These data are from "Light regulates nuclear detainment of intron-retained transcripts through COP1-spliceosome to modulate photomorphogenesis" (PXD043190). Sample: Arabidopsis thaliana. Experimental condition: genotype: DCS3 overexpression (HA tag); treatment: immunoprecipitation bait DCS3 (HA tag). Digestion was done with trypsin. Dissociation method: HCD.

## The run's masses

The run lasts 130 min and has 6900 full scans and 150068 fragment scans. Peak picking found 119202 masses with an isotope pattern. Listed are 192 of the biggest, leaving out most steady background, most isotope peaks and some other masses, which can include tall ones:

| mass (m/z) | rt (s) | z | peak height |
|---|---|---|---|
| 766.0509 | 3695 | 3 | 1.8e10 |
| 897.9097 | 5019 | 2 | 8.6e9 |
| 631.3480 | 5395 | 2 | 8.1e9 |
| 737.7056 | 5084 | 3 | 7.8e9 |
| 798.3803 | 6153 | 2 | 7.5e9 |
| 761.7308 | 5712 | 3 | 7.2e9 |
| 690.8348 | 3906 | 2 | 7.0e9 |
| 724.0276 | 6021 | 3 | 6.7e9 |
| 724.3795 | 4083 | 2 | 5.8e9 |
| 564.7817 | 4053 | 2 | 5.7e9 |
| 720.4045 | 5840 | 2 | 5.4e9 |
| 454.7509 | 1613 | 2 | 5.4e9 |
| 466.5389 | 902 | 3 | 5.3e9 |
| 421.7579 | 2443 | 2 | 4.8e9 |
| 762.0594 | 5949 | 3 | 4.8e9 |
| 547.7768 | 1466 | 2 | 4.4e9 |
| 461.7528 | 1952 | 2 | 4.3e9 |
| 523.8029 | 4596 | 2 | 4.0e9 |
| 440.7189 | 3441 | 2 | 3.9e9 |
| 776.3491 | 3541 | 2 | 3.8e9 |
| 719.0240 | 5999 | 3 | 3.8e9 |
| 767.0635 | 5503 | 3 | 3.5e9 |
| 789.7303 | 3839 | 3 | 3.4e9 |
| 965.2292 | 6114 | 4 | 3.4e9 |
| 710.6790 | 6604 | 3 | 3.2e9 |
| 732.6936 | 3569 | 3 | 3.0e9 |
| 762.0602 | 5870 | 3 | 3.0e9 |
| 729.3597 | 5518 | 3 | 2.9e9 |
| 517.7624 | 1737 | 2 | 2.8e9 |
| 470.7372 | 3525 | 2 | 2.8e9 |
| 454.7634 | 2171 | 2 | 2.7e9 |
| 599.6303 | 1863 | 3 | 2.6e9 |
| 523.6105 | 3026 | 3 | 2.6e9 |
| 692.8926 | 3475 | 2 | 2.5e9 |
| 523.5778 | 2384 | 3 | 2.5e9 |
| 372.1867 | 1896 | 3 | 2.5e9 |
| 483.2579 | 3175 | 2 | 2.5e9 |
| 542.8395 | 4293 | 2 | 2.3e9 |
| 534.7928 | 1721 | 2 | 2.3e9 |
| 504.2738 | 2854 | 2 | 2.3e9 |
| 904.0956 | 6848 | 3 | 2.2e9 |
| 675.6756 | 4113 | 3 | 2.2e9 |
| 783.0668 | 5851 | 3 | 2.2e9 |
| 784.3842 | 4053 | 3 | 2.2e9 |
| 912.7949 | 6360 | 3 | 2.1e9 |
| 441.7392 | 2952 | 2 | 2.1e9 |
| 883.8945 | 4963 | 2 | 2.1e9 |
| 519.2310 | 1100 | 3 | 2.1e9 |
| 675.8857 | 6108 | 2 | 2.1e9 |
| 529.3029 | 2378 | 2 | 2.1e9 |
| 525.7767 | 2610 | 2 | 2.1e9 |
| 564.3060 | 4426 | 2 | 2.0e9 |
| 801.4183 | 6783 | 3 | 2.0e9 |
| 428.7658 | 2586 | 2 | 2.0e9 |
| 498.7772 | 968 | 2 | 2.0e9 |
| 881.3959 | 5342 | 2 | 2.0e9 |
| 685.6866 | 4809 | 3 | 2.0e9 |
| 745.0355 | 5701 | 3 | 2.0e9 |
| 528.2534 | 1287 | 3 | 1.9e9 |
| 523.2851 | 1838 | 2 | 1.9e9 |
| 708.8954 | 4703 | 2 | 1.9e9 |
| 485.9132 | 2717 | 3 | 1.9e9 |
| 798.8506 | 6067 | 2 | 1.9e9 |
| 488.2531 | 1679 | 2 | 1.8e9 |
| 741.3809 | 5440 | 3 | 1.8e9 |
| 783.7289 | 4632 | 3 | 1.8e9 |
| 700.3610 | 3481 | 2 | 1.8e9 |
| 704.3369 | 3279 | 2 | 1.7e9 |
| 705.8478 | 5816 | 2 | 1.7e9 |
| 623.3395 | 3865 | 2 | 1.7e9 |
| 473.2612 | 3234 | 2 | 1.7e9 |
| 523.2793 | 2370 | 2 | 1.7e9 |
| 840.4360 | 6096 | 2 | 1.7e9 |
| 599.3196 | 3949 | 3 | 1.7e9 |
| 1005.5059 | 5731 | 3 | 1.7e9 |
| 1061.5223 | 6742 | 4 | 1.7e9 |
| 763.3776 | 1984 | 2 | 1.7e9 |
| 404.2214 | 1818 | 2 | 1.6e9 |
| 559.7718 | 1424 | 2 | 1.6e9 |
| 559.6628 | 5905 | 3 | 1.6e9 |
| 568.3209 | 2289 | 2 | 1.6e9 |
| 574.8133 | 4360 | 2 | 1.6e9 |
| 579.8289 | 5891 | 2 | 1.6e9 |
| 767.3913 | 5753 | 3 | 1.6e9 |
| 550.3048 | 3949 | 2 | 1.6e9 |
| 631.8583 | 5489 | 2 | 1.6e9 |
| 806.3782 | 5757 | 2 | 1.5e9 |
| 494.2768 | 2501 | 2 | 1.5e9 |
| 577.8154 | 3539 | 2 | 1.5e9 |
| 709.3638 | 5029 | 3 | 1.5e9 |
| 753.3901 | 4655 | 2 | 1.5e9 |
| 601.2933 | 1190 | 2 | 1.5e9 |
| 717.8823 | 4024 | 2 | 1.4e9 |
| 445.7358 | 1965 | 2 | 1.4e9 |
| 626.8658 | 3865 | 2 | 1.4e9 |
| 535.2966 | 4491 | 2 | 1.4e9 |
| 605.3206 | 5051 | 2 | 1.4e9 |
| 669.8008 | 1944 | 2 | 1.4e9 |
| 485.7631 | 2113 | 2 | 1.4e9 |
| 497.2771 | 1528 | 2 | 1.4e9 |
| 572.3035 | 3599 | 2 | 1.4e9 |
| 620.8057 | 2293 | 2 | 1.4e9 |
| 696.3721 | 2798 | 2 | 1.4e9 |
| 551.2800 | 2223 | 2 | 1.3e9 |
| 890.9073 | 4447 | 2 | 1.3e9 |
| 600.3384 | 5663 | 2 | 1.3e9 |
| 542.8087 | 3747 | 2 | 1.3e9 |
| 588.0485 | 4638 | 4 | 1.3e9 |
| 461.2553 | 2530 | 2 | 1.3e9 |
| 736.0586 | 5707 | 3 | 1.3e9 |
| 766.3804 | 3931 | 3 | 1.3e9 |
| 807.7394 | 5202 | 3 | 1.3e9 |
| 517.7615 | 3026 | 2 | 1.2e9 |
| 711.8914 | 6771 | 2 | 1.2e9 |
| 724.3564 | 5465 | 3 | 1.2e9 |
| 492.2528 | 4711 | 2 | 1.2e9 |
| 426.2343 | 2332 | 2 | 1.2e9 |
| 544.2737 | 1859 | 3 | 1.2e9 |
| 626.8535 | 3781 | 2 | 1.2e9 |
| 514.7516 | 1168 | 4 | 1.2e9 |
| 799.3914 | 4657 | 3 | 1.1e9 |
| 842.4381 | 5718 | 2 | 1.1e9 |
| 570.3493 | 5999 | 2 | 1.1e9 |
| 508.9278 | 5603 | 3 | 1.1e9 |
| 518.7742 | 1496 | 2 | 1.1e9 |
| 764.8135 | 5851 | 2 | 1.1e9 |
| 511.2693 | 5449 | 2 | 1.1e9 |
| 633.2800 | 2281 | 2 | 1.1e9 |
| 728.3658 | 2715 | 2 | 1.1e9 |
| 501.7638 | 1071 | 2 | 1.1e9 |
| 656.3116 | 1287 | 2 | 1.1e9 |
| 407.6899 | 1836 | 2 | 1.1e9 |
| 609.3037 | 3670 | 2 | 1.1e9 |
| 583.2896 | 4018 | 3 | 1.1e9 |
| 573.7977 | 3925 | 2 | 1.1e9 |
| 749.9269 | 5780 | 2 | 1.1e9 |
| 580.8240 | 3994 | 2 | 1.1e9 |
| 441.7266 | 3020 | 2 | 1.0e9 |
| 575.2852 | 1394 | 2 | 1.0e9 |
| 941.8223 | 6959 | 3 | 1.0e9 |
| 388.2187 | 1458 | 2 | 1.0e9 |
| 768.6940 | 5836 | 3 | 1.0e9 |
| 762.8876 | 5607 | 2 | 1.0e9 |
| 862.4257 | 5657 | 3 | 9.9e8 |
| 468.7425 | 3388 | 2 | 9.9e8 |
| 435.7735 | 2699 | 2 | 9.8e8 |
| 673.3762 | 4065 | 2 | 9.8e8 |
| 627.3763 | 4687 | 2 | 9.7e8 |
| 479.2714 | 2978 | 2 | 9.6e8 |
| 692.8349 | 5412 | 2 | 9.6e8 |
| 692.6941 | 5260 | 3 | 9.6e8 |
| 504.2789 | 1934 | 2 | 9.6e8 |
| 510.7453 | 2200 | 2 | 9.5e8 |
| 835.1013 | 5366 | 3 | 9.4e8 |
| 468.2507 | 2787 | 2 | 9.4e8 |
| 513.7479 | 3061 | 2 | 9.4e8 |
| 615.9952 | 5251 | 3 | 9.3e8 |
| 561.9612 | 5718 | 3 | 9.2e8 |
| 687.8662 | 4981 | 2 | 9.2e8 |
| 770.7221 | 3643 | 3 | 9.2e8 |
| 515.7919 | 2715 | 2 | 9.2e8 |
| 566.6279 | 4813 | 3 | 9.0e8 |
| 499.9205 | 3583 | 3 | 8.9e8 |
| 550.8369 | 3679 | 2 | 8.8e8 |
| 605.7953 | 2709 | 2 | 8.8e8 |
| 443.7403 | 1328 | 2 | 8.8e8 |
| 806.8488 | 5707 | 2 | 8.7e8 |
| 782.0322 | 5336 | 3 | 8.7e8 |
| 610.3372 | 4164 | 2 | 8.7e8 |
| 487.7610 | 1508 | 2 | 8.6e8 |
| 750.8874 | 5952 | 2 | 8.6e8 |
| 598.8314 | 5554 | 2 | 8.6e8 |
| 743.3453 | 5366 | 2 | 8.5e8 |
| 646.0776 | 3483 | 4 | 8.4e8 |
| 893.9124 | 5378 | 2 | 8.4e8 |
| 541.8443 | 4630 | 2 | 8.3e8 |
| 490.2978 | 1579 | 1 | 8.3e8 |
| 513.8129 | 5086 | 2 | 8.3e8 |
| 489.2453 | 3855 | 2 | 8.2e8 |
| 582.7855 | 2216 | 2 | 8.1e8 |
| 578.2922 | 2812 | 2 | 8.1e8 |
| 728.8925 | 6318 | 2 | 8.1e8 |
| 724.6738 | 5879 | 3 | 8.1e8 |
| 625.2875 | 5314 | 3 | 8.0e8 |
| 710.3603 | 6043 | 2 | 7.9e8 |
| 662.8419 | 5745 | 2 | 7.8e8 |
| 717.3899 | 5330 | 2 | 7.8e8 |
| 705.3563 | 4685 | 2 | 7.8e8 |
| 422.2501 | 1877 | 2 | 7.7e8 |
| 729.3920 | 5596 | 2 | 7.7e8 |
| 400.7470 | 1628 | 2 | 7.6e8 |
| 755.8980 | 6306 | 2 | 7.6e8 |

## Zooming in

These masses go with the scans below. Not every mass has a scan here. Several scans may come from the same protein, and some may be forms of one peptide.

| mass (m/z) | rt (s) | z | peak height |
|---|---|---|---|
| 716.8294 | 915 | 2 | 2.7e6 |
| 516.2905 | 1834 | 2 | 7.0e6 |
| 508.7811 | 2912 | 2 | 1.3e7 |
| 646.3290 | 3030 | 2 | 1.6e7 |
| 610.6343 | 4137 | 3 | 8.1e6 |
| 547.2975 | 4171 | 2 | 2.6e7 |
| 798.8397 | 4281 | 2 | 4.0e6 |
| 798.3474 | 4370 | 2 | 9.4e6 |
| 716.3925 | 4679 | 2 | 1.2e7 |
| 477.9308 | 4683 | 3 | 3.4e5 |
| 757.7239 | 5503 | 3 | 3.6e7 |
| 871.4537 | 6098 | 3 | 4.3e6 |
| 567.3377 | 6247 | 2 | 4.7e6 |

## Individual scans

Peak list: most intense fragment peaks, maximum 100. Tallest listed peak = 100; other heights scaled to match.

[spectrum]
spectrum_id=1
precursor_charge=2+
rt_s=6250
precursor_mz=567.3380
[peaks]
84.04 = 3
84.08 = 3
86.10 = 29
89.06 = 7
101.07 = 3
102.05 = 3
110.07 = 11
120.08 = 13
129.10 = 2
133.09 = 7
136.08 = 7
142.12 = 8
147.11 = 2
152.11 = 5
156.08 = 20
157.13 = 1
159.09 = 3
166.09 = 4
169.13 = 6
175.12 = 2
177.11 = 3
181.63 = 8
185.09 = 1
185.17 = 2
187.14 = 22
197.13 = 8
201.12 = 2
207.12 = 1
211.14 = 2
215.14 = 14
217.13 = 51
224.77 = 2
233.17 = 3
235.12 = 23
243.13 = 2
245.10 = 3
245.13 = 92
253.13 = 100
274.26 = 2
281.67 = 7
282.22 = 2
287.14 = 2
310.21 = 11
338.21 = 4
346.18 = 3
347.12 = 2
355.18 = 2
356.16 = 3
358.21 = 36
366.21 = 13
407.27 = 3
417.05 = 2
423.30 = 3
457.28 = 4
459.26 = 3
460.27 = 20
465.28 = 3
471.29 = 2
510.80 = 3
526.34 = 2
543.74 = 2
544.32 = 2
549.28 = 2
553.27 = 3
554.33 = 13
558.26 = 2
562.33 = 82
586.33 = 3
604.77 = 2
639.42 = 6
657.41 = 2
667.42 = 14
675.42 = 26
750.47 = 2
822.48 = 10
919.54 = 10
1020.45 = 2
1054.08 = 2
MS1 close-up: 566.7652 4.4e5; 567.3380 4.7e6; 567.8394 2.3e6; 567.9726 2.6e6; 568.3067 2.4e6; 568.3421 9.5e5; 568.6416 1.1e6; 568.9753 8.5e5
Peptide matches: {"LTPFLPVLPH": "99%"}
Protein: KH domain-containing protein At4g26480 (At4g26480, Q0WLR1) (or a close relative)
Annotated peaks:
86.10 → imm. L/I
110.07 → imm. H
120.08 → imm. F
156.08 → y1
187.14 → a2
197.13 → b2-H2O
211.14 → int(LP)
215.14 → b2
217.13 → int(PF-CO)
235.12 → y2-H2O
245.13 → int(PF)
253.13 → y2
281.67 → y5^2
310.21 → int(LPV)
338.21 → y6^2
346.18 → int(TPF)
358.21 → int(PFL)
366.21 → y3
457.28 → int(FLPV)
459.26 → b4
460.27 → y8^2
465.28 → y4
510.80 → y9^2
554.33 → b5-H2O
562.33 → y5
667.42 → int(PFLPVL)
675.42 → y6
822.48 → y7
919.54 → y8

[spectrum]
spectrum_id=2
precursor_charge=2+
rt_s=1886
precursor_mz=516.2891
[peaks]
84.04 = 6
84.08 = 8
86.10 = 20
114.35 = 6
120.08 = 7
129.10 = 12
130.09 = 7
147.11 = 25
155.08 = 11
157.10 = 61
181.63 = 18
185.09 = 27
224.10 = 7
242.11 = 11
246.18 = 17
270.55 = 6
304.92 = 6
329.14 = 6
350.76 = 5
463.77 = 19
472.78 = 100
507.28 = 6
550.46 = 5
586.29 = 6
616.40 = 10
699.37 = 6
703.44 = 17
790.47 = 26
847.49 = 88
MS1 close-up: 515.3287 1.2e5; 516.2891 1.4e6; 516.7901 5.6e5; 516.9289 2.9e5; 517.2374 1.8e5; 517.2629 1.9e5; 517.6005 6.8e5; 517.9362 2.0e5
Peptide matches: {"SPGSSSGLIVK": "99%"}
Protein: KH domain-containing protein At4g26480 (At4g26480, Q0WLR1)
Annotated peaks:
84.08 → imm. K-NH3
86.10 → imm. L/I
129.10 → y1-H2O
130.09 → y1-NH3
147.11 → y1
155.08 → int(PG)
157.10 → a2
185.09 → b2
224.10 → b3-H2O
242.11 → b3
246.18 → y2
329.14 → b4
463.77 → y10-H2O^2
472.78 → y10^2
507.28 → p-H2O^2
616.40 → y6
703.44 → y7
790.47 → y8
847.49 → y9

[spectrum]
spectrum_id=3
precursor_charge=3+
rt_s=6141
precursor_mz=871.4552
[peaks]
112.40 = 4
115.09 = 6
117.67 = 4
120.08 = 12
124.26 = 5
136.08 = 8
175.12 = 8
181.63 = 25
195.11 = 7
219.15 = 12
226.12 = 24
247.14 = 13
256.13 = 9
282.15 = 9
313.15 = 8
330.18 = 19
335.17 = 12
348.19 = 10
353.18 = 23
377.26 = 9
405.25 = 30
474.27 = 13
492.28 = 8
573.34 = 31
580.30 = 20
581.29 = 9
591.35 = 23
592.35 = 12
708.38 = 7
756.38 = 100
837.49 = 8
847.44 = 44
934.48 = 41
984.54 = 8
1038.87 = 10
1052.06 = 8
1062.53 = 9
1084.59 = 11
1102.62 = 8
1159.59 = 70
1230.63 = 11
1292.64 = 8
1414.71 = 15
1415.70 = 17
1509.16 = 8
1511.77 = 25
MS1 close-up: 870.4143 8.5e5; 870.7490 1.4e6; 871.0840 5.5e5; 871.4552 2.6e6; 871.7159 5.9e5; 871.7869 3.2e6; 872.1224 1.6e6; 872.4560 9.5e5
Peptide matches: {"FVTYPPPLSVPPSAPQSPNFSGGLR": "90%"}
Protein: KH domain-containing protein At4g26480 (At4g26480, Q0WLR1)
Annotated peaks:
120.08 → imm. F
136.08 → imm. Y
175.12 → y1
195.11 → int(PP)
219.15 → a2
226.12 → int(PQ)
247.14 → b2
256.13 → int(PSA)
282.15 → int(PPS)
313.15 → int(PQS)
330.18 → b3-H2O
348.19 → b3
353.18 → int(PPSA)
405.25 → int(PPPL)
580.30 → y11^2
591.35 → int(PPPLSV)
756.38 → y15^2
847.44 → y8
934.48 → y9
1062.53 → y10
1159.59 → y11
1230.63 → y12
1414.71 → y14
1511.77 → y15

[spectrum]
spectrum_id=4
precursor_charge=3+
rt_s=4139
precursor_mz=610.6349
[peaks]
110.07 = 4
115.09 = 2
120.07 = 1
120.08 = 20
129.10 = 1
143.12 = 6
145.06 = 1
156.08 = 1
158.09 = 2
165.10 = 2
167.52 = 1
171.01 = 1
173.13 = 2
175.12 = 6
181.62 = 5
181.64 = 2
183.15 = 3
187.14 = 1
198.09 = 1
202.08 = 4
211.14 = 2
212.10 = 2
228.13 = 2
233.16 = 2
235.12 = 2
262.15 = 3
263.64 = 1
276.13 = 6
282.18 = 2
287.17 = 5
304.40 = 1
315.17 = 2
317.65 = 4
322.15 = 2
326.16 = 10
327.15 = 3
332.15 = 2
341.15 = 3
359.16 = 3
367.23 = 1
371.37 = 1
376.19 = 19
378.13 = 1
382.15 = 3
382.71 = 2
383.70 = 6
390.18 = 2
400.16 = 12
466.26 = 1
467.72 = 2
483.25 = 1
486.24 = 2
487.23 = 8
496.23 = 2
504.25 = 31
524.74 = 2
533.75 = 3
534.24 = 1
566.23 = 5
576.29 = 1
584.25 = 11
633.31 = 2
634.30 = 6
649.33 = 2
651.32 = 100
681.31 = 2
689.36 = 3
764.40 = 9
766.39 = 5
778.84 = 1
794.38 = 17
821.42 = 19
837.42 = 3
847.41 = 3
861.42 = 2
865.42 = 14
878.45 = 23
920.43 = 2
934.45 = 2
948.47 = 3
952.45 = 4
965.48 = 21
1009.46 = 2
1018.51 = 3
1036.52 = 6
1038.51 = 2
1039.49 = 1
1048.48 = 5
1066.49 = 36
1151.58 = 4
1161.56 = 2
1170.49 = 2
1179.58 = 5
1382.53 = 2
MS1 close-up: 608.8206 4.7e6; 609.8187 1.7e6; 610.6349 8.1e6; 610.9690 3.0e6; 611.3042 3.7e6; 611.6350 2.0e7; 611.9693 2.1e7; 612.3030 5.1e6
Peptide matches: {"FDHPSPLASGGIFQNSR": "99%"}
Protein: KH domain-containing protein At4g26480 (At4g26480, Q0WLR1)
Annotated peaks:
110.07 → imm. H
120.08 → imm. F
145.06 → int(SG)
158.09 → y1-NH3
175.12 → y1
183.15 → int(PL-CO)
202.08 → int(NS)
211.14 → int(PL)
228.13 → int(GGI)
262.15 → y2
276.13 → int(FQ)
282.18 → int(PLA)
315.17 → int(SGGI)
317.65 → y5-NH3^2
322.15 → int(HPS)
326.16 → y5^2
332.15 → b6-H2O^2
341.15 → b6^2
359.16 → y3-NH3
376.19 → y3
382.15 → b3-H2O
382.71 → y6^2
390.18 → int(FQN)
400.16 → b3
467.72 → b9-H2O^2
483.25 → y9^2
486.24 → y4-H2O
487.23 → y4-NH3
496.23 → b10-H2O^2
504.25 → y4
524.74 → b11-H2O^2
533.75 → b11^2
566.23 → b5-H2O
584.25 → b5
633.31 → y5-H2O
634.30 → y5-NH3
651.32 → y5
764.40 → y6
766.39 → a7
794.38 → b7
821.42 → y7
837.42 → a8
847.41 → b8-H2O
861.42 → y8-NH3
865.42 → b8
878.45 → y8
934.45 → b9-H2O
952.45 → b9
965.48 → y9
1009.46 → b10
1018.51 → y10-H2O
1036.52 → y10
1048.48 → b11-H2O
1066.49 → b11
1151.58 → a12
1179.58 → b12

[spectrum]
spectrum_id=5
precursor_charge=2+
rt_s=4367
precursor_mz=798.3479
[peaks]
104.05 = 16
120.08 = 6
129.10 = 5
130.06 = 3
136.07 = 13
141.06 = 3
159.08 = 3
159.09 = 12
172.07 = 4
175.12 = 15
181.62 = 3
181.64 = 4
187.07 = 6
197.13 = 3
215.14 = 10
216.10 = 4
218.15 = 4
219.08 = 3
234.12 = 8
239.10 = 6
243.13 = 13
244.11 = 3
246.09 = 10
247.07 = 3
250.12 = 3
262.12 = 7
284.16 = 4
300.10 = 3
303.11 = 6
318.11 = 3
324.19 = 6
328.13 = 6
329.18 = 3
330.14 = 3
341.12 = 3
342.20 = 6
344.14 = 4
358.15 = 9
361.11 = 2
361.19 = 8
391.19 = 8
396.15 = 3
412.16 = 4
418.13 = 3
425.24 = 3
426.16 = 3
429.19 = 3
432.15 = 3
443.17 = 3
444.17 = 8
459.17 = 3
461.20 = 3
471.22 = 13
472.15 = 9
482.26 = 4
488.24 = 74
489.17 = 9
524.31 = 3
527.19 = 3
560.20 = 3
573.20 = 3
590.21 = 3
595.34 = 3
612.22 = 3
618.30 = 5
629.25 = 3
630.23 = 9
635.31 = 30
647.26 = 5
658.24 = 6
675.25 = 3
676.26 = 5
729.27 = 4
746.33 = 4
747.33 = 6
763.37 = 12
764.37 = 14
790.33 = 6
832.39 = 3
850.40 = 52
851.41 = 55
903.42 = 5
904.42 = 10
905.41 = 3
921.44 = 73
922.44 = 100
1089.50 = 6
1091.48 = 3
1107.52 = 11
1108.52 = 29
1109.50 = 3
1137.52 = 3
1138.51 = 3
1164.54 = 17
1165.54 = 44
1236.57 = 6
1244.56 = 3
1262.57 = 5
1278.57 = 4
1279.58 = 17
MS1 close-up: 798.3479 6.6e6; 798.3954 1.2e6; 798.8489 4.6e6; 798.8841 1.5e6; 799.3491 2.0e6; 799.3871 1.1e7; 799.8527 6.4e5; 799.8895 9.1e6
Peptide matches: {"ADMNGWASQFPSER": "99%"}
Protein: KH domain-containing protein At4g26480 (At4g26480, Q0WLR1) (or a close relative)
Annotated peaks:
104.05 → imm. M
120.08 → imm. F
159.08 → a2
159.09 → imm. W
172.07 → int(NG)
175.12 → y1
187.07 → b2
216.10 → int(SQ)
219.08 → int(DM-CO)
244.11 → int(GW)
246.09 → int(MN)
247.07 → int(DM)
300.10 → b3-H2O
303.11 → int(MNG)
318.11 → b3
391.19 → y3
429.19 → int(NGWA)
432.15 → b4
461.20 → int(FPSE)
471.22 → y4-NH3
472.15 → b5-NH3
488.24 → y4
489.17 → b5
635.31 → y5
647.26 → a6
675.25 → b6
729.27 → b7-NH3
763.37 → y6
832.39 → y7-H2O
850.40 → y7
851.41 → y7+i
903.42 → y8-H2O
921.44 → y8
1089.50 → y9-H2O
1107.52 → y9
1164.54 → y10
1278.57 → y11

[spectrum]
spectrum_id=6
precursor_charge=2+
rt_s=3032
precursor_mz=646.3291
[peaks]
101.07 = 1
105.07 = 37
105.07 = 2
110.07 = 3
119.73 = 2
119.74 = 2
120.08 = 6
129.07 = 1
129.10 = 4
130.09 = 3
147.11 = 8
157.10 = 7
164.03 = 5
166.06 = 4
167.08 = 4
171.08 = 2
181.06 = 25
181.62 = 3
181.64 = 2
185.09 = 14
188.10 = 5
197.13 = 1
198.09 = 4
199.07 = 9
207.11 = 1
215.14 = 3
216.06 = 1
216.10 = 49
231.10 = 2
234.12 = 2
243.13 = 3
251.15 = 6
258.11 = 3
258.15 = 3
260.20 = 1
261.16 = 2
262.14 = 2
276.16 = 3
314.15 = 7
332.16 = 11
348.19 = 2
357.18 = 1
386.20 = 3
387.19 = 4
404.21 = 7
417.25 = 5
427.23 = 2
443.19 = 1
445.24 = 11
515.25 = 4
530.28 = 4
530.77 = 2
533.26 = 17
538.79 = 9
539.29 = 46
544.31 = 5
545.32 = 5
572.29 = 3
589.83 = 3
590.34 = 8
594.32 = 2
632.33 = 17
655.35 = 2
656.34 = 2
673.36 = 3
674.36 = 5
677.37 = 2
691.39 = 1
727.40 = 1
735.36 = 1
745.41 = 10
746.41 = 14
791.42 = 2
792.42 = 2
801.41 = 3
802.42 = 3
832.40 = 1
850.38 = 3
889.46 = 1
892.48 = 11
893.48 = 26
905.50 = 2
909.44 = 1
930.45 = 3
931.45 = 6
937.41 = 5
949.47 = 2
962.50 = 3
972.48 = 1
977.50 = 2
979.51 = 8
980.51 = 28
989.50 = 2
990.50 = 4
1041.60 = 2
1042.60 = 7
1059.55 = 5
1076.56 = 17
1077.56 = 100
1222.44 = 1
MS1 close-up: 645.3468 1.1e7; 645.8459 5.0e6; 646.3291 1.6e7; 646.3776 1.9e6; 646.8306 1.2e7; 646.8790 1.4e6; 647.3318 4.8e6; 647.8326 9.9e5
Peptide matches: {"SQPSFLVEQEK": "99%"}
Protein: KH domain-containing protein At4g26480 (At4g26480, Q0WLR1)
Annotated peaks:
101.07 → imm. Q
120.08 → imm. F
129.10 → y1-H2O
130.09 → y1-NH3
147.11 → y1
188.10 → a2
198.09 → b2-H2O
199.07 → b2-NH3
216.10 → b2
258.15 → y2-H2O
276.16 → y2
314.15 → int(PSF-H2O)
332.16 → int(PSF)
348.19 → int(SFL)
357.18 → int(VEQ)
386.20 → y3-H2O
387.19 → y3-NH3
404.21 → y3
445.24 → int(PSFL)
515.25 → y4-H2O
533.26 → y4
538.79 → y9^2
544.31 → int(PSFLV)
632.33 → y5
673.36 → int(PSFLVE)
727.40 → y6-H2O
745.41 → y6
892.48 → y7
979.51 → y8
1076.56 → y9

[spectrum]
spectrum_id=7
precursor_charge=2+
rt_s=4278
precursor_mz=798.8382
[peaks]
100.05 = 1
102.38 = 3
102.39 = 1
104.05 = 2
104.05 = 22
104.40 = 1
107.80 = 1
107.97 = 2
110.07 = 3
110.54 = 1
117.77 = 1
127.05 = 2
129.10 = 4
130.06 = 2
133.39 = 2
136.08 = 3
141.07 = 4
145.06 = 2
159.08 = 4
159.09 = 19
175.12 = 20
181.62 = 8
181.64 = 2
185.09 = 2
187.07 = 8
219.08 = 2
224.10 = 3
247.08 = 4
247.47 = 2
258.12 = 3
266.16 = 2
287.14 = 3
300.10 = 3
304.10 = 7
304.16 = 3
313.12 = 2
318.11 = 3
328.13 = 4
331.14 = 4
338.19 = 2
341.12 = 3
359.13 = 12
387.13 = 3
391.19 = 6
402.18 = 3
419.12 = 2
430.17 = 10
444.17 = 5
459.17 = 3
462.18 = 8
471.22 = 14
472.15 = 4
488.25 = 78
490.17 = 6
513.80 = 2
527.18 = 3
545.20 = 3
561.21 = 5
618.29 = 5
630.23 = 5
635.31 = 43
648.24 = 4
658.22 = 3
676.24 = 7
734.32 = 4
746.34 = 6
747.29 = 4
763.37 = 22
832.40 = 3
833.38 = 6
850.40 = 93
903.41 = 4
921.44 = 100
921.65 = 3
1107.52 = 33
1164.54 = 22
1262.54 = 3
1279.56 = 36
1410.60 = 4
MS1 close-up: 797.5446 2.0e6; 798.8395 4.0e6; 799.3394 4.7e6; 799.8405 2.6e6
Compared with scan 5, the neutral mass is about 0.98 Da heavier. Shared peaks include that scan's y3, y4, y5, y6, y7, y8, y9 and y10. Moved by the same mass: that scan's b5 to 490.17, b6 to 676.24, y11 to 1279.56.
Peptide matches: {"ADMN[Deamidated]GWASQFPSER": "99%"}
Protein: KH domain-containing protein At4g26480 (At4g26480, Q0WLR1) (or a close relative)
Annotated peaks:
104.05 → imm. M
159.08 → a2
159.09 → imm. W
175.12 → y1
185.09 → int(PS)
187.07 → b2
219.08 → int(DM-CO)
247.08 → int(DM)
258.12 → int(WA)
287.14 → y2-NH3
300.10 → b3-H2O
304.10 → int(MN[Deamidated]G)
304.16 → y2
318.11 → b3
359.13 → int(N[Deamidated]GW)
391.19 → y3
402.18 → int(GWAS)
419.12 → int(DMN[Deamidated]G)
430.17 → int(N[Deamidated]GWA)
471.22 → y4-NH3
472.15 → b5-H2O
488.25 → y4
490.17 → b5
618.29 → y5-NH3
635.31 → y5
648.24 → a6
658.22 → b6-H2O
676.24 → b6
746.34 → y6-NH3
747.29 → b7
763.37 → y6
832.40 → y7-H2O
833.38 → y7-NH3
850.40 → y7
921.44 → y8
1107.52 → y9
1164.54 → y10
1262.54 → y11-NH3
1279.56 → y11
1410.60 → y12

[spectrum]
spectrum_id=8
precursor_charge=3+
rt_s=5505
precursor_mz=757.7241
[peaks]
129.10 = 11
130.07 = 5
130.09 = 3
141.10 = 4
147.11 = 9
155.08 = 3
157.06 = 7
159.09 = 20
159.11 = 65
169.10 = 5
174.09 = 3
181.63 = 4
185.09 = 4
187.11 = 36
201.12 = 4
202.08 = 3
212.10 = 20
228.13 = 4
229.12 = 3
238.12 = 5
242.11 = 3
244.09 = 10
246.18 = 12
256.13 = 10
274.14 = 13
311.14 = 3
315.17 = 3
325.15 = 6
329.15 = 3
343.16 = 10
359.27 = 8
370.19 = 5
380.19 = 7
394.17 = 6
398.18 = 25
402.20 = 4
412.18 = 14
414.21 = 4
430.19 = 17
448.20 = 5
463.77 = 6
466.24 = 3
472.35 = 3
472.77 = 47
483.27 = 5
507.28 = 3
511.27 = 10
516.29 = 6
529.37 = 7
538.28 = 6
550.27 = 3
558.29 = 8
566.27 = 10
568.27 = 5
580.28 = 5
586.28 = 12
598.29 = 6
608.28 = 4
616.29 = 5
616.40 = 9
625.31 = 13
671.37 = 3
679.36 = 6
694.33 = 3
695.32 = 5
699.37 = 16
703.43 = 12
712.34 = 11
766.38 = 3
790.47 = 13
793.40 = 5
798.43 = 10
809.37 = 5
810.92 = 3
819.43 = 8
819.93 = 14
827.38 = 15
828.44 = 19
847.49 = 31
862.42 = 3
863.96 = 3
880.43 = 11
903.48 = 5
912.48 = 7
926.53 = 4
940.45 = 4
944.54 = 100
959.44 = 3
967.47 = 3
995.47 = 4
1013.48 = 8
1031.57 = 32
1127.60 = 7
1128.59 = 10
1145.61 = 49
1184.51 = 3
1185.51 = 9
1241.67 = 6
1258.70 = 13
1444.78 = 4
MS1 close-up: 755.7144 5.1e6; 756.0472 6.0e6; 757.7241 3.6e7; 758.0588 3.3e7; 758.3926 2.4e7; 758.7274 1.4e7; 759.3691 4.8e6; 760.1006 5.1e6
Relative to scan 2, this peptide measures about 1239.59 Da heavier. Recurring here: that scan's y1, y2, y6, y7, y8, y9 and y10^2.
Peptide matches: {"SVSSSPAPNWLNSPGSSSGLIVK": "99%"}
Protein: KH domain-containing protein At4g26480 (At4g26480, Q0WLR1)
Annotated peaks:
129.10 → y1-H2O
130.09 → y1-NH3
147.11 → y1
155.08 → int(PG)
159.09 → imm. W
159.11 → a2
169.10 → b2-H2O
174.09 → int(NS-CO)
185.09 → int(SP)
187.11 → b2
202.08 → int(NS)
212.10 → int(PN)
228.13 → int(LN)
242.11 → int(SPG)
246.18 → y2
256.13 → b3-H2O
274.14 → b3
315.17 → int(LNS)
329.15 → int(SPGS)
343.16 → b4-H2O
359.27 → y3
380.19 → int(PAPN)
398.18 → int(PNW)
430.19 → b5-H2O
448.20 → b5
463.77 → y10-H2O^2
472.35 → y4
472.77 → y10^2
507.28 → y11-H2O^2
511.27 → int(PNWL)
516.29 → y11^2
529.37 → y5
566.27 → int(PAPNW)
598.29 → b7-H2O
616.29 → b7
616.40 → y6
625.31 → int(PNWLN)
679.36 → int(PAPNWL)
703.43 → y7
712.34 → int(PNWLNS)
790.47 → y8
819.43 → y16-H2O^2
819.93 → y16-NH3^2
828.44 → y16^2
847.49 → y9
863.96 → y17^2
903.48 → y18-H2O^2
912.48 → y18^2
926.53 → y10-H2O
944.54 → y10
995.47 → b10-H2O
1031.57 → y11
1127.60 → y12-H2O
1128.59 → y12-NH3
1145.61 → y12
1241.67 → y13-NH3
1258.70 → y13
1444.78 → y14

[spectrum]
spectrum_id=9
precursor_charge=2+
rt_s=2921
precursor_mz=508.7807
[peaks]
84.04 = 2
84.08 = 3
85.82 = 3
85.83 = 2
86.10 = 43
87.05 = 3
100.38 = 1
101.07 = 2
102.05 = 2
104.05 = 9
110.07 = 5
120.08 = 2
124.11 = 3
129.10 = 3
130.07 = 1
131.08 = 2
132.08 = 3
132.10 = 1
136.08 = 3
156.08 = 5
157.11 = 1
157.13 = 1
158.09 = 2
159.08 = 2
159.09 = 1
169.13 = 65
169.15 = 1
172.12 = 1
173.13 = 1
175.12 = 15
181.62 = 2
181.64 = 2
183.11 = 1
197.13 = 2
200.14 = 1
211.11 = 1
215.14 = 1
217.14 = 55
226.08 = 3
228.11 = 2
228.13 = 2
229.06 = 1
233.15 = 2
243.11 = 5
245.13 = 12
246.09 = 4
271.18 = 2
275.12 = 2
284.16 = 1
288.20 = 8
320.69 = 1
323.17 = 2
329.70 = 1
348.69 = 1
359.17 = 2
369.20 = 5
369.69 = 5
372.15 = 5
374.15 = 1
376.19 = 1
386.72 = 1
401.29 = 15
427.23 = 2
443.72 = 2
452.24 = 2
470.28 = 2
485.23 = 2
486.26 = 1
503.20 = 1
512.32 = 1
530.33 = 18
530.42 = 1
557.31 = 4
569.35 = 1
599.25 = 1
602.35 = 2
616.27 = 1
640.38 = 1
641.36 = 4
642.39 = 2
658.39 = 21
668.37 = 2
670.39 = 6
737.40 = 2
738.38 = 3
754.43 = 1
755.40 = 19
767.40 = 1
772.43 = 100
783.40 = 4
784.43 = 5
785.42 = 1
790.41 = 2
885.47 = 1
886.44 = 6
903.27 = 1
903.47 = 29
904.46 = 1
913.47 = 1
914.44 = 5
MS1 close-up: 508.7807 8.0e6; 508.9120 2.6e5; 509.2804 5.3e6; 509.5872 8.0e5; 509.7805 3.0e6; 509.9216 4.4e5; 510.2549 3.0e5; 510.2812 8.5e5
Peptide matches: {"LMNQEILR": "99%"}
Protein: KH domain-containing protein At4g26480 (At4g26480, Q0WLR1)
Annotated peaks:
84.04 → imm. E-H2O
86.10 → imm. L/I
87.05 → imm. N
101.07 → imm. Q
102.05 → imm. E
104.05 → imm. M
157.11 → y1-H2O
158.09 → y1-NH3
175.12 → y1
217.14 → a2
243.11 → int(NQ)
245.13 → b2
246.09 → int(MN)
271.18 → y2-NH3
288.20 → y2
320.69 → y5-H2O^2
329.70 → y5^2
359.17 → b3
372.15 → int(NQE)
374.15 → int(MNQ)
386.72 → y6^2
401.29 → y3
443.72 → y7-NH3^2
452.24 → y7^2
485.23 → int(NQEI)
512.32 → y4-H2O
530.33 → y4
599.25 → b5-NH3
616.27 → b5
640.38 → y5-H2O
641.36 → y5-NH3
658.39 → y5
755.40 → y6-NH3
772.43 → y6
886.44 → y7-NH3
903.47 → y7

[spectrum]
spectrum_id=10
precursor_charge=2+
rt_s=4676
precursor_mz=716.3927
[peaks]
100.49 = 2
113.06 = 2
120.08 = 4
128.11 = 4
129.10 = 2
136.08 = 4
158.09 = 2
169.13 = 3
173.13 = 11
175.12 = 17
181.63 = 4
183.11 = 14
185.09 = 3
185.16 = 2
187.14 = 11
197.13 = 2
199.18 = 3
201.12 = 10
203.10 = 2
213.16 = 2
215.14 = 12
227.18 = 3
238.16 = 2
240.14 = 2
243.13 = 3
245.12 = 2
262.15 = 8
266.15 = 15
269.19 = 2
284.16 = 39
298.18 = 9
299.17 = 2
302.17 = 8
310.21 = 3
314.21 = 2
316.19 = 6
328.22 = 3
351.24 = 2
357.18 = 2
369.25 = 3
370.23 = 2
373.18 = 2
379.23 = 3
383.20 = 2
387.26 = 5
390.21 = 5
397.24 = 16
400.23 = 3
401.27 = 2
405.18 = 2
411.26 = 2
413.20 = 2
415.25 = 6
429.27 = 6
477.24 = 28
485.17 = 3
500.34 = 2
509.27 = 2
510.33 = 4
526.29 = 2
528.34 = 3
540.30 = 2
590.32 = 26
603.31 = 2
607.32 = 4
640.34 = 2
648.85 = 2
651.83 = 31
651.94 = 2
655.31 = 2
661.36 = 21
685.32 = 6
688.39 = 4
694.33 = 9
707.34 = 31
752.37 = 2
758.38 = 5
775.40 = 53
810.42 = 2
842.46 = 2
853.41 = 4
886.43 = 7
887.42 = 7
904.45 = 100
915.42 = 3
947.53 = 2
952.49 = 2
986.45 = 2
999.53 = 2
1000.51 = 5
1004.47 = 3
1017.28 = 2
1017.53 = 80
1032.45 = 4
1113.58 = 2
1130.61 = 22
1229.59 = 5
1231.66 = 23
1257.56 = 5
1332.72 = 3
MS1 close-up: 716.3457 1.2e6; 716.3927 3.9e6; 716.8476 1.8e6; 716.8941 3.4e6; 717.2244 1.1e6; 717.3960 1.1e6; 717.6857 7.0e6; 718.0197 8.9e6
Peptide matches: {"VTTLLENALSQSR": "99%"}
Protein: KH domain-containing protein At4g26480 (At4g26480, Q0WLR1)
Annotated peaks:
158.09 → y1-NH3
173.13 → a2
175.12 → y1
183.11 → b2-H2O
185.09 → int(TT-H2O)
187.14 → int(TL-CO)
197.13 → int(TL-H2O)
199.18 → int(LL-CO)
201.12 → b2
203.10 → int(TT)
215.14 → int(TL)
227.18 → int(LL)
243.13 → int(LE)
245.12 → y2-NH3
262.15 → y2
284.16 → b3-H2O
298.18 → int(TTL-H2O)
299.17 → int(NAL)
302.17 → b3
310.21 → int(TLL-H2O)
316.19 → int(TTL)
328.22 → int(TLL)
357.18 → int(LEN)
373.18 → y3-NH3
387.26 → a4
390.21 → y3
397.24 → b4-H2O
415.25 → b4
429.27 → int(TTLL)
477.24 → y4
500.34 → a5
509.27 → y9^2
510.33 → b5-H2O
528.34 → b5
590.32 → y5
607.32 → y11-H2O^2
661.36 → y6
758.38 → y7-NH3
775.40 → y7
842.46 → b8
886.43 → y8-H2O
887.42 → y8-NH3
904.45 → y8
999.53 → y9-H2O
1000.51 → y9-NH3
1017.53 → y9
1113.58 → y10-NH3
1130.61 → y10
1231.66 → y11
1332.72 → y12

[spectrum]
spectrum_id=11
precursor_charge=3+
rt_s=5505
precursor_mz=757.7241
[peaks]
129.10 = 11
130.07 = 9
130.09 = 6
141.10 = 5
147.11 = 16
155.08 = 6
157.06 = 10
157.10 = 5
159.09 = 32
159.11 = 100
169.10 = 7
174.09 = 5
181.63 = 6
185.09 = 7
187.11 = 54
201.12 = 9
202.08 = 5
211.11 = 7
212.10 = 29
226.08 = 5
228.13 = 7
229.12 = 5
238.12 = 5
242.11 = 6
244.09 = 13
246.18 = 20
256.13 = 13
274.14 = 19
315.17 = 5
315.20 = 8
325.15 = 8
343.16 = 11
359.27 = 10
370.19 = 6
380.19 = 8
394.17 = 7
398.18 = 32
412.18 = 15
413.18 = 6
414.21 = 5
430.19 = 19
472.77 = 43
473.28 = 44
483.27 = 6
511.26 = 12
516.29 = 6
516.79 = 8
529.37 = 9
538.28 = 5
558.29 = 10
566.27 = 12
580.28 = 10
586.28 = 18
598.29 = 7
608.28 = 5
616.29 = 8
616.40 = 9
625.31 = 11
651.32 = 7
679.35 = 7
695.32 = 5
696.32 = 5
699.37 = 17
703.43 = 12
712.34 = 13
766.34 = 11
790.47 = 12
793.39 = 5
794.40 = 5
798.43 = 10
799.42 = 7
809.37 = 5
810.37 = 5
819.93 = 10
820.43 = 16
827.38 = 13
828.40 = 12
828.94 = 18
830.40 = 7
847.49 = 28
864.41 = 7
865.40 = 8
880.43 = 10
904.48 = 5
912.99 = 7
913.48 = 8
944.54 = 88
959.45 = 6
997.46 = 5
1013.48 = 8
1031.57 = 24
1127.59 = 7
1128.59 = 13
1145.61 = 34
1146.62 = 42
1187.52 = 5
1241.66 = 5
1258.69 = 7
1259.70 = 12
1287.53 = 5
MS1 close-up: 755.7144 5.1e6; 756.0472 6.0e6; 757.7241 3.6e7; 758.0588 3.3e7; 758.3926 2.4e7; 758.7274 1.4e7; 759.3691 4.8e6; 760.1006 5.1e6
The same precursor as scan 8 and at about the same time. Recurring here: that scan's y8, y9, y10, y10^2, y11, y11^2, y12 and y13.
Peptide matches: {"SVSSSPAPNWLNSPGSSSGLIVK": "99%"}
Protein: KH domain-containing protein At4g26480 (At4g26480, Q0WLR1)
Annotated peaks:
129.10 → y1-H2O
130.09 → y1-NH3
147.11 → y1
155.08 → int(PG)
157.10 → int(SP-CO)
159.09 → imm. W
159.11 → a2
169.10 → b2-H2O
174.09 → int(NS-CO)
185.09 → int(SP)
187.11 → b2
202.08 → int(NS)
212.10 → int(PN)
228.13 → int(LN)
242.11 → int(SPG)
246.18 → y2
256.13 → b3-H2O
274.14 → b3
315.17 → int(LNS)
343.16 → b4-H2O
359.27 → y3
380.19 → int(PAPN)
398.18 → int(PNW)
430.19 → b5-H2O
472.77 → y10^2
473.28 → y10^2+i
511.26 → int(PNWL)
516.29 → y11^2
529.37 → y5
566.27 → int(PAPNW)
616.29 → b7
616.40 → y6
625.31 → int(PNWLN)
679.35 → int(PAPNWL)
703.43 → y7
712.34 → int(PNWLNS)
790.47 → y8
809.37 → b9-H2O
819.93 → y16-NH3^2
820.43 → y16-NH3^2+i
827.38 → b9
847.49 → y9
944.54 → y10
1031.57 → y11
1127.59 → y12-H2O
1128.59 → y12-NH3
1145.61 → y12
1146.62 → y12+i
1258.69 → y13

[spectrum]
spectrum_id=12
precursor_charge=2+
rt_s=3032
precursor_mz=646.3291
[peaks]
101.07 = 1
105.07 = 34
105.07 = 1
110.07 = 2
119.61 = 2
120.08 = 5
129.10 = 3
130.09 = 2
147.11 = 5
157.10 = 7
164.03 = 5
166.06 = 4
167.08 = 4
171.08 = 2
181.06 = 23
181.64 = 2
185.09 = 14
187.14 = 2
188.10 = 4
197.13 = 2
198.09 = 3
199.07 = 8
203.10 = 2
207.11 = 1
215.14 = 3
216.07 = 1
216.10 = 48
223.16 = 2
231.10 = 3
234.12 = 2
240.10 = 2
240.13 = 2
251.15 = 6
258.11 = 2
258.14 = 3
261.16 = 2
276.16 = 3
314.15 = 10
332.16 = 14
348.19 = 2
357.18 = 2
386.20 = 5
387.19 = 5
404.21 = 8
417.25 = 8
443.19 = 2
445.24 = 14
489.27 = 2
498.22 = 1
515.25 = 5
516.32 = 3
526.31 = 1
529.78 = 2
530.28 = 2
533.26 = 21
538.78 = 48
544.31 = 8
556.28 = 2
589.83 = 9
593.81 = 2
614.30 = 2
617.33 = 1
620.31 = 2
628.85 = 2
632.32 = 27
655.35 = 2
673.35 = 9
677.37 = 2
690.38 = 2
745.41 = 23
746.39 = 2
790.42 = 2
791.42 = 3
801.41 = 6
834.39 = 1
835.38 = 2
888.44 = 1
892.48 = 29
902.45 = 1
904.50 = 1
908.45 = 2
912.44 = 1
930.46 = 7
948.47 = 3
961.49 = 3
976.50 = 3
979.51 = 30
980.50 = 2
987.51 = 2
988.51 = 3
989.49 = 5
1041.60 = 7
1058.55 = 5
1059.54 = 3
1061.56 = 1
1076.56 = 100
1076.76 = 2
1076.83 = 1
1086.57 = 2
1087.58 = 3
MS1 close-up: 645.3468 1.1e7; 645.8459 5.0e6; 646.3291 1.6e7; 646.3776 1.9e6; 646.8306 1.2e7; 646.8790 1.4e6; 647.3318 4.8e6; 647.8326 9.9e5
The same precursor as scan 6 and at about the same time. The peaks in common include scan 6's y3, y4, y5, y6, y7, y8, y9 and y9^2.
Peptide matches: {"SQPSFLVEQEK": "99%"}
Protein: KH domain-containing protein At4g26480 (At4g26480, Q0WLR1)
Annotated peaks:
101.07 → imm. Q
120.08 → imm. F
129.10 → y1-H2O
130.09 → y1-NH3
147.11 → y1
157.10 → int(PS-CO)
167.08 → int(PS-H2O)
185.09 → int(PS)
188.10 → a2
198.09 → b2-H2O
199.07 → b2-NH3
216.10 → b2
240.10 → int(EQ-H2O)
258.11 → int(EQ)
258.14 → y2-H2O
261.16 → int(FL)
276.16 → y2
314.15 → int(PSF-H2O)
332.16 → int(PSF)
348.19 → int(SFL)
357.18 → int(VEQ)
386.20 → y3-H2O
387.19 → y3-NH3
404.21 → y3
445.24 → int(PSFL)
489.27 → int(FLVE)
515.25 → y4-H2O
529.78 → y9-H2O^2
530.28 → y9-NH3^2
533.26 → y4
538.78 → y9^2
544.31 → int(PSFLV)
593.81 → y10-H2O^2
632.32 → y5
673.35 → int(PSFLVE)
745.41 → y6
888.44 → b8
892.48 → y7
961.49 → y8-H2O
979.51 → y8
1058.55 → y9-H2O
1059.54 → y9-NH3
1076.56 → y9

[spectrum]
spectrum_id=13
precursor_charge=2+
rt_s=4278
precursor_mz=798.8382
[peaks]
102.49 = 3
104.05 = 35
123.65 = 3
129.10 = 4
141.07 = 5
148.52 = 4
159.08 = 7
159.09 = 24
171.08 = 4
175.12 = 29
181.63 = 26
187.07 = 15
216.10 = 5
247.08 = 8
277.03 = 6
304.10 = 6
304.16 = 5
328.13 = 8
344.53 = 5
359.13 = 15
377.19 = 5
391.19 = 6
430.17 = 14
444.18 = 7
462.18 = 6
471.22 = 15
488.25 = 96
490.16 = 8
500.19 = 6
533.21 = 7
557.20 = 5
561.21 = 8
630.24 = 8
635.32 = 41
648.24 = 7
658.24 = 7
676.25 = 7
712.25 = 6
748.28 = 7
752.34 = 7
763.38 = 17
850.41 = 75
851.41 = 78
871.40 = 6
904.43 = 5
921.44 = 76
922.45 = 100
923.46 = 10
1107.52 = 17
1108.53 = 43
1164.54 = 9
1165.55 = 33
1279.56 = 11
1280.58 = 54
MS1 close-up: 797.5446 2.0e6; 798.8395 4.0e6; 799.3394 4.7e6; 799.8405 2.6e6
The same precursor as scan 7 and at about the same time. Shared peaks include that scan's y4, y5, y6, y7, y8, y9, y10 and y11.
Peptide matches: {"ADMN[Deamidated]GWASQFPSER": "99%"}
Protein: KH domain-containing protein At4g26480 (At4g26480, Q0WLR1) (or a close relative)
Annotated peaks:
104.05 → imm. M
159.08 → a2
159.09 → imm. W
175.12 → y1
187.07 → b2
216.10 → int(SQ)
247.08 → int(DM)
304.10 → int(MN[Deamidated]G)
304.16 → y2
359.13 → int(N[Deamidated]GW)
391.19 → y3
430.17 → int(N[Deamidated]GWA)
471.22 → y4-NH3
488.25 → y4
490.16 → b5
635.32 → y5
658.24 → b6-H2O
676.25 → b6
763.38 → y6
850.41 → y7
851.41 → y7+i
904.43 → y8-NH3
921.44 → y8
1107.52 → y9
1164.54 → y10
1279.56 → y11

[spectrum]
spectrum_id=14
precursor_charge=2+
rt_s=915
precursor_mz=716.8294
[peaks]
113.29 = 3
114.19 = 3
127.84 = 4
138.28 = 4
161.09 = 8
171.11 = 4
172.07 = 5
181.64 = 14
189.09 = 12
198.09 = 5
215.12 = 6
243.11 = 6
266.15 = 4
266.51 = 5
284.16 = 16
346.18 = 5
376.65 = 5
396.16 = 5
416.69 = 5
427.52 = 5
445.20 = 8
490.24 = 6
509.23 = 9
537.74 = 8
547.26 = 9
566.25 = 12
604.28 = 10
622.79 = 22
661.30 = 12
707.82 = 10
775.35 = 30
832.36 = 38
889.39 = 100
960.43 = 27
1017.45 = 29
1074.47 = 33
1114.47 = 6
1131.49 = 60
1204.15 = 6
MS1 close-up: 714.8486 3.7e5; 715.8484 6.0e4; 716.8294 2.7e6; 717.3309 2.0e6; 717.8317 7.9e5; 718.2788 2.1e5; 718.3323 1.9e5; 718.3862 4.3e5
Peptide matches: {"TSLGGGAGGGGGGGGSGGGR": "99%"}
Protein: KH domain-containing protein At4g26480 (At4g26480, Q0WLR1)
Annotated peaks:
161.09 → a2
171.11 → int(LG)
172.07 → int(GGG)
189.09 → b2
215.12 → y2-NH3
243.11 → int(GGGA)
284.16 → b3-H2O
346.18 → y4
416.69 → y12^2
445.20 → y13^2
490.24 → y6
509.23 → y15^2
537.74 → y16^2
547.26 → y7
566.25 → y17^2
604.28 → y8
622.79 → y18^2
661.30 → y9
707.82 → p-H2O^2
775.35 → y11
832.36 → y12
889.39 → y13
960.43 → y14
1017.45 → y15
1074.47 → y16
1114.47 → y17-NH3
1131.49 → y17

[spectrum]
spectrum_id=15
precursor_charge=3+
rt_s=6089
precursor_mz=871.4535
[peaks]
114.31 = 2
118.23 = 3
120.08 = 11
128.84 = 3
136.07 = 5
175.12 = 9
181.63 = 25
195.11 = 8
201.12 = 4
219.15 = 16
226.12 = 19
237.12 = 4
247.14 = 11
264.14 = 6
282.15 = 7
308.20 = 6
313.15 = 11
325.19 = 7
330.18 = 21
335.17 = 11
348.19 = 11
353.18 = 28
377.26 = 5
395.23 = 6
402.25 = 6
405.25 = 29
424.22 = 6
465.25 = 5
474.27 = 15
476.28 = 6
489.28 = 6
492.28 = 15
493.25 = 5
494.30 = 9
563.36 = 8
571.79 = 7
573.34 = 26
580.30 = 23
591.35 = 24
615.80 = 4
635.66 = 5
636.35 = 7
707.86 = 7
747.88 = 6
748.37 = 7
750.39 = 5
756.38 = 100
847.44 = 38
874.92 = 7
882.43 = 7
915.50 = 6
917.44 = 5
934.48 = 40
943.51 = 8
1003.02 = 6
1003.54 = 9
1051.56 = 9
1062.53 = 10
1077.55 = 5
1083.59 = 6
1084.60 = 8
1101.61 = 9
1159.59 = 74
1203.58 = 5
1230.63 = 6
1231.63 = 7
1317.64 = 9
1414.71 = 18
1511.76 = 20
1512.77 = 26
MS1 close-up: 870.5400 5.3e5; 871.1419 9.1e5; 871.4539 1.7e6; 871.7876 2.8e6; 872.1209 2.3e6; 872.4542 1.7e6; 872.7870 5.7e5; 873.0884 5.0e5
The same precursor as scan 3. Shared peaks include that scan's y9, y10, y11, y11^2, y12, y14, y15 and y15^2.
Peptide matches: {"FVTYPPPLSVPPSAPQSPNFSGGLR": "99%"}
Protein: KH domain-containing protein At4g26480 (At4g26480, Q0WLR1)
Annotated peaks:
120.08 → imm. F
136.07 → imm. Y
175.12 → y1
195.11 → int(PP)
201.12 → int(VT)
219.15 → a2
226.12 → int(PQ)
247.14 → b2
282.15 → int(PPS)
308.20 → int(PPL)
313.15 → int(PQS)
330.18 → b3-H2O
348.19 → b3
353.18 → int(PPSA)
395.23 → int(PPLS)
402.25 → y4
405.25 → int(PPPL)
424.22 → y8^2
489.28 → y5
492.28 → int(PPPLS)
493.25 → b4-H2O
494.30 → int(PPLSV)
571.79 → y11-NH3^2
580.30 → y11^2
591.35 → int(PPPLSV)
636.35 → y6
707.86 → y14^2
747.88 → y15-NH3^2
748.37 → y15-NH3^2+i
750.39 → y7
756.38 → y15^2
847.44 → y8
915.50 → b8
917.44 → y9-NH3
934.48 → y9
1003.02 → y20^2
1051.56 → y21^2
1062.53 → y10
1083.59 → b10-H2O
1084.60 → b10-H2O+i
1101.61 → b10
1159.59 → y11
1230.63 → y12
1231.63 → y12+i
1317.64 → y13
1414.71 → y14
1511.76 → y15
1512.77 → y15+i

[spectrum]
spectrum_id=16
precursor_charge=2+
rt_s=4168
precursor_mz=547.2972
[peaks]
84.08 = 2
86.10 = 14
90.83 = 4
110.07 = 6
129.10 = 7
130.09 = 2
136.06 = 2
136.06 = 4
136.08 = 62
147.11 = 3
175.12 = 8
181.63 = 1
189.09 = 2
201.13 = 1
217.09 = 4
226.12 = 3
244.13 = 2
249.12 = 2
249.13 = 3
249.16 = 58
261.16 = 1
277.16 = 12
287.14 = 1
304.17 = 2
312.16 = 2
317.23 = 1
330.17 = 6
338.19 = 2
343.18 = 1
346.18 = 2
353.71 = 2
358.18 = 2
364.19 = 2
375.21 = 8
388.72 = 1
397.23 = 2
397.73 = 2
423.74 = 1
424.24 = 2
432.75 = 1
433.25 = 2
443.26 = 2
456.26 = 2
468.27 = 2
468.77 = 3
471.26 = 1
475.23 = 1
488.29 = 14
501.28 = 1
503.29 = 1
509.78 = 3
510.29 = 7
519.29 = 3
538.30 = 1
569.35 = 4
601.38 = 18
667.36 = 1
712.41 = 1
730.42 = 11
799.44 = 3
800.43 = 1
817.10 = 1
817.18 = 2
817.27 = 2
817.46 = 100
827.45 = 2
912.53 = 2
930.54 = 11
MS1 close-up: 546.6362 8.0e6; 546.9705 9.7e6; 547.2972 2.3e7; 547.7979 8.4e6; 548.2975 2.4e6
Peptide matches: {"YLSELLAER": "99%"}
Protein: KH domain-containing protein At4g26480 (At4g26480, Q0WLR1) (or a close relative)
Annotated peaks:
86.10 → imm. L/I
136.08 → imm. Y
175.12 → y1
189.09 → int(SE-CO)
201.13 → int(LS)
217.09 → int(SE)
249.16 → a2
277.16 → b2
287.14 → y2-NH3
304.17 → y2
312.16 → int(LSE-H2O)
330.17 → int(LSE)
346.18 → b3-H2O
358.18 → y3-NH3
364.19 → b3
375.21 → y3
443.26 → int(LSEL)
471.26 → y4-NH3
475.23 → b4-H2O
488.29 → y4
538.30 → p-H2O^2
601.38 → y5
712.41 → y6-H2O
730.42 → y6
799.44 → y7-H2O
800.43 → y7-NH3
817.46 → y7
912.53 → y8-H2O
930.54 → y8

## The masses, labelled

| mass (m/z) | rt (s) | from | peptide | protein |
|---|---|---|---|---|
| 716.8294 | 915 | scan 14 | TSLGGGAGGGGGGGGSGGGR | At4g26480 |
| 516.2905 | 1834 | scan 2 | SPGSSSGLIVK | At4g26480 |
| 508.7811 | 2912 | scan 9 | LMNQEILR | At4g26480 |
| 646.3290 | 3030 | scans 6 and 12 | SQPSFLVEQEK | At4g26480 |
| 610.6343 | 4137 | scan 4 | FDHPSPLASGGIFQNSR | At4g26480 |
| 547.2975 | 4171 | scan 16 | YLSELLAER | At4g26480 (or a close relative) |
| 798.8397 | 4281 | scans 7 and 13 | ADMN[Deamidated]GWASQFPSER | At4g26480 (or a close relative) |
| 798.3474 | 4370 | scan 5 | ADMNGWASQFPSER | At4g26480 (or a close relative) |
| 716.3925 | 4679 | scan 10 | VTTLLENALSQSR | At4g26480 |
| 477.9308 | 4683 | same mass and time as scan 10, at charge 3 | VTTLLENALSQSR | At4g26480 |
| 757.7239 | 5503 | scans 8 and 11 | SVSSSPAPNWLNSPGSSSGLIVK | At4g26480 |
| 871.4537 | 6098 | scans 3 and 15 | FVTYPPPLSVPPSAPQSPNFSGGLR | At4g26480 |
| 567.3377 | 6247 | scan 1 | LTPFLPVLPH | At4g26480 (or a close relative) |

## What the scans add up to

- Scans 1, 2, 3, 4, 5, 6, 7, 8, 9, 10, 11, 12, 13, 14, 15 and 16: 11 peptides of KH domain-containing protein At4g26480 (At4g26480, Q0WLR1). These scans cover residues 5-69, 72-81 and 85-159 of its 308 residues. 3 of the peptides could also come from a close relative.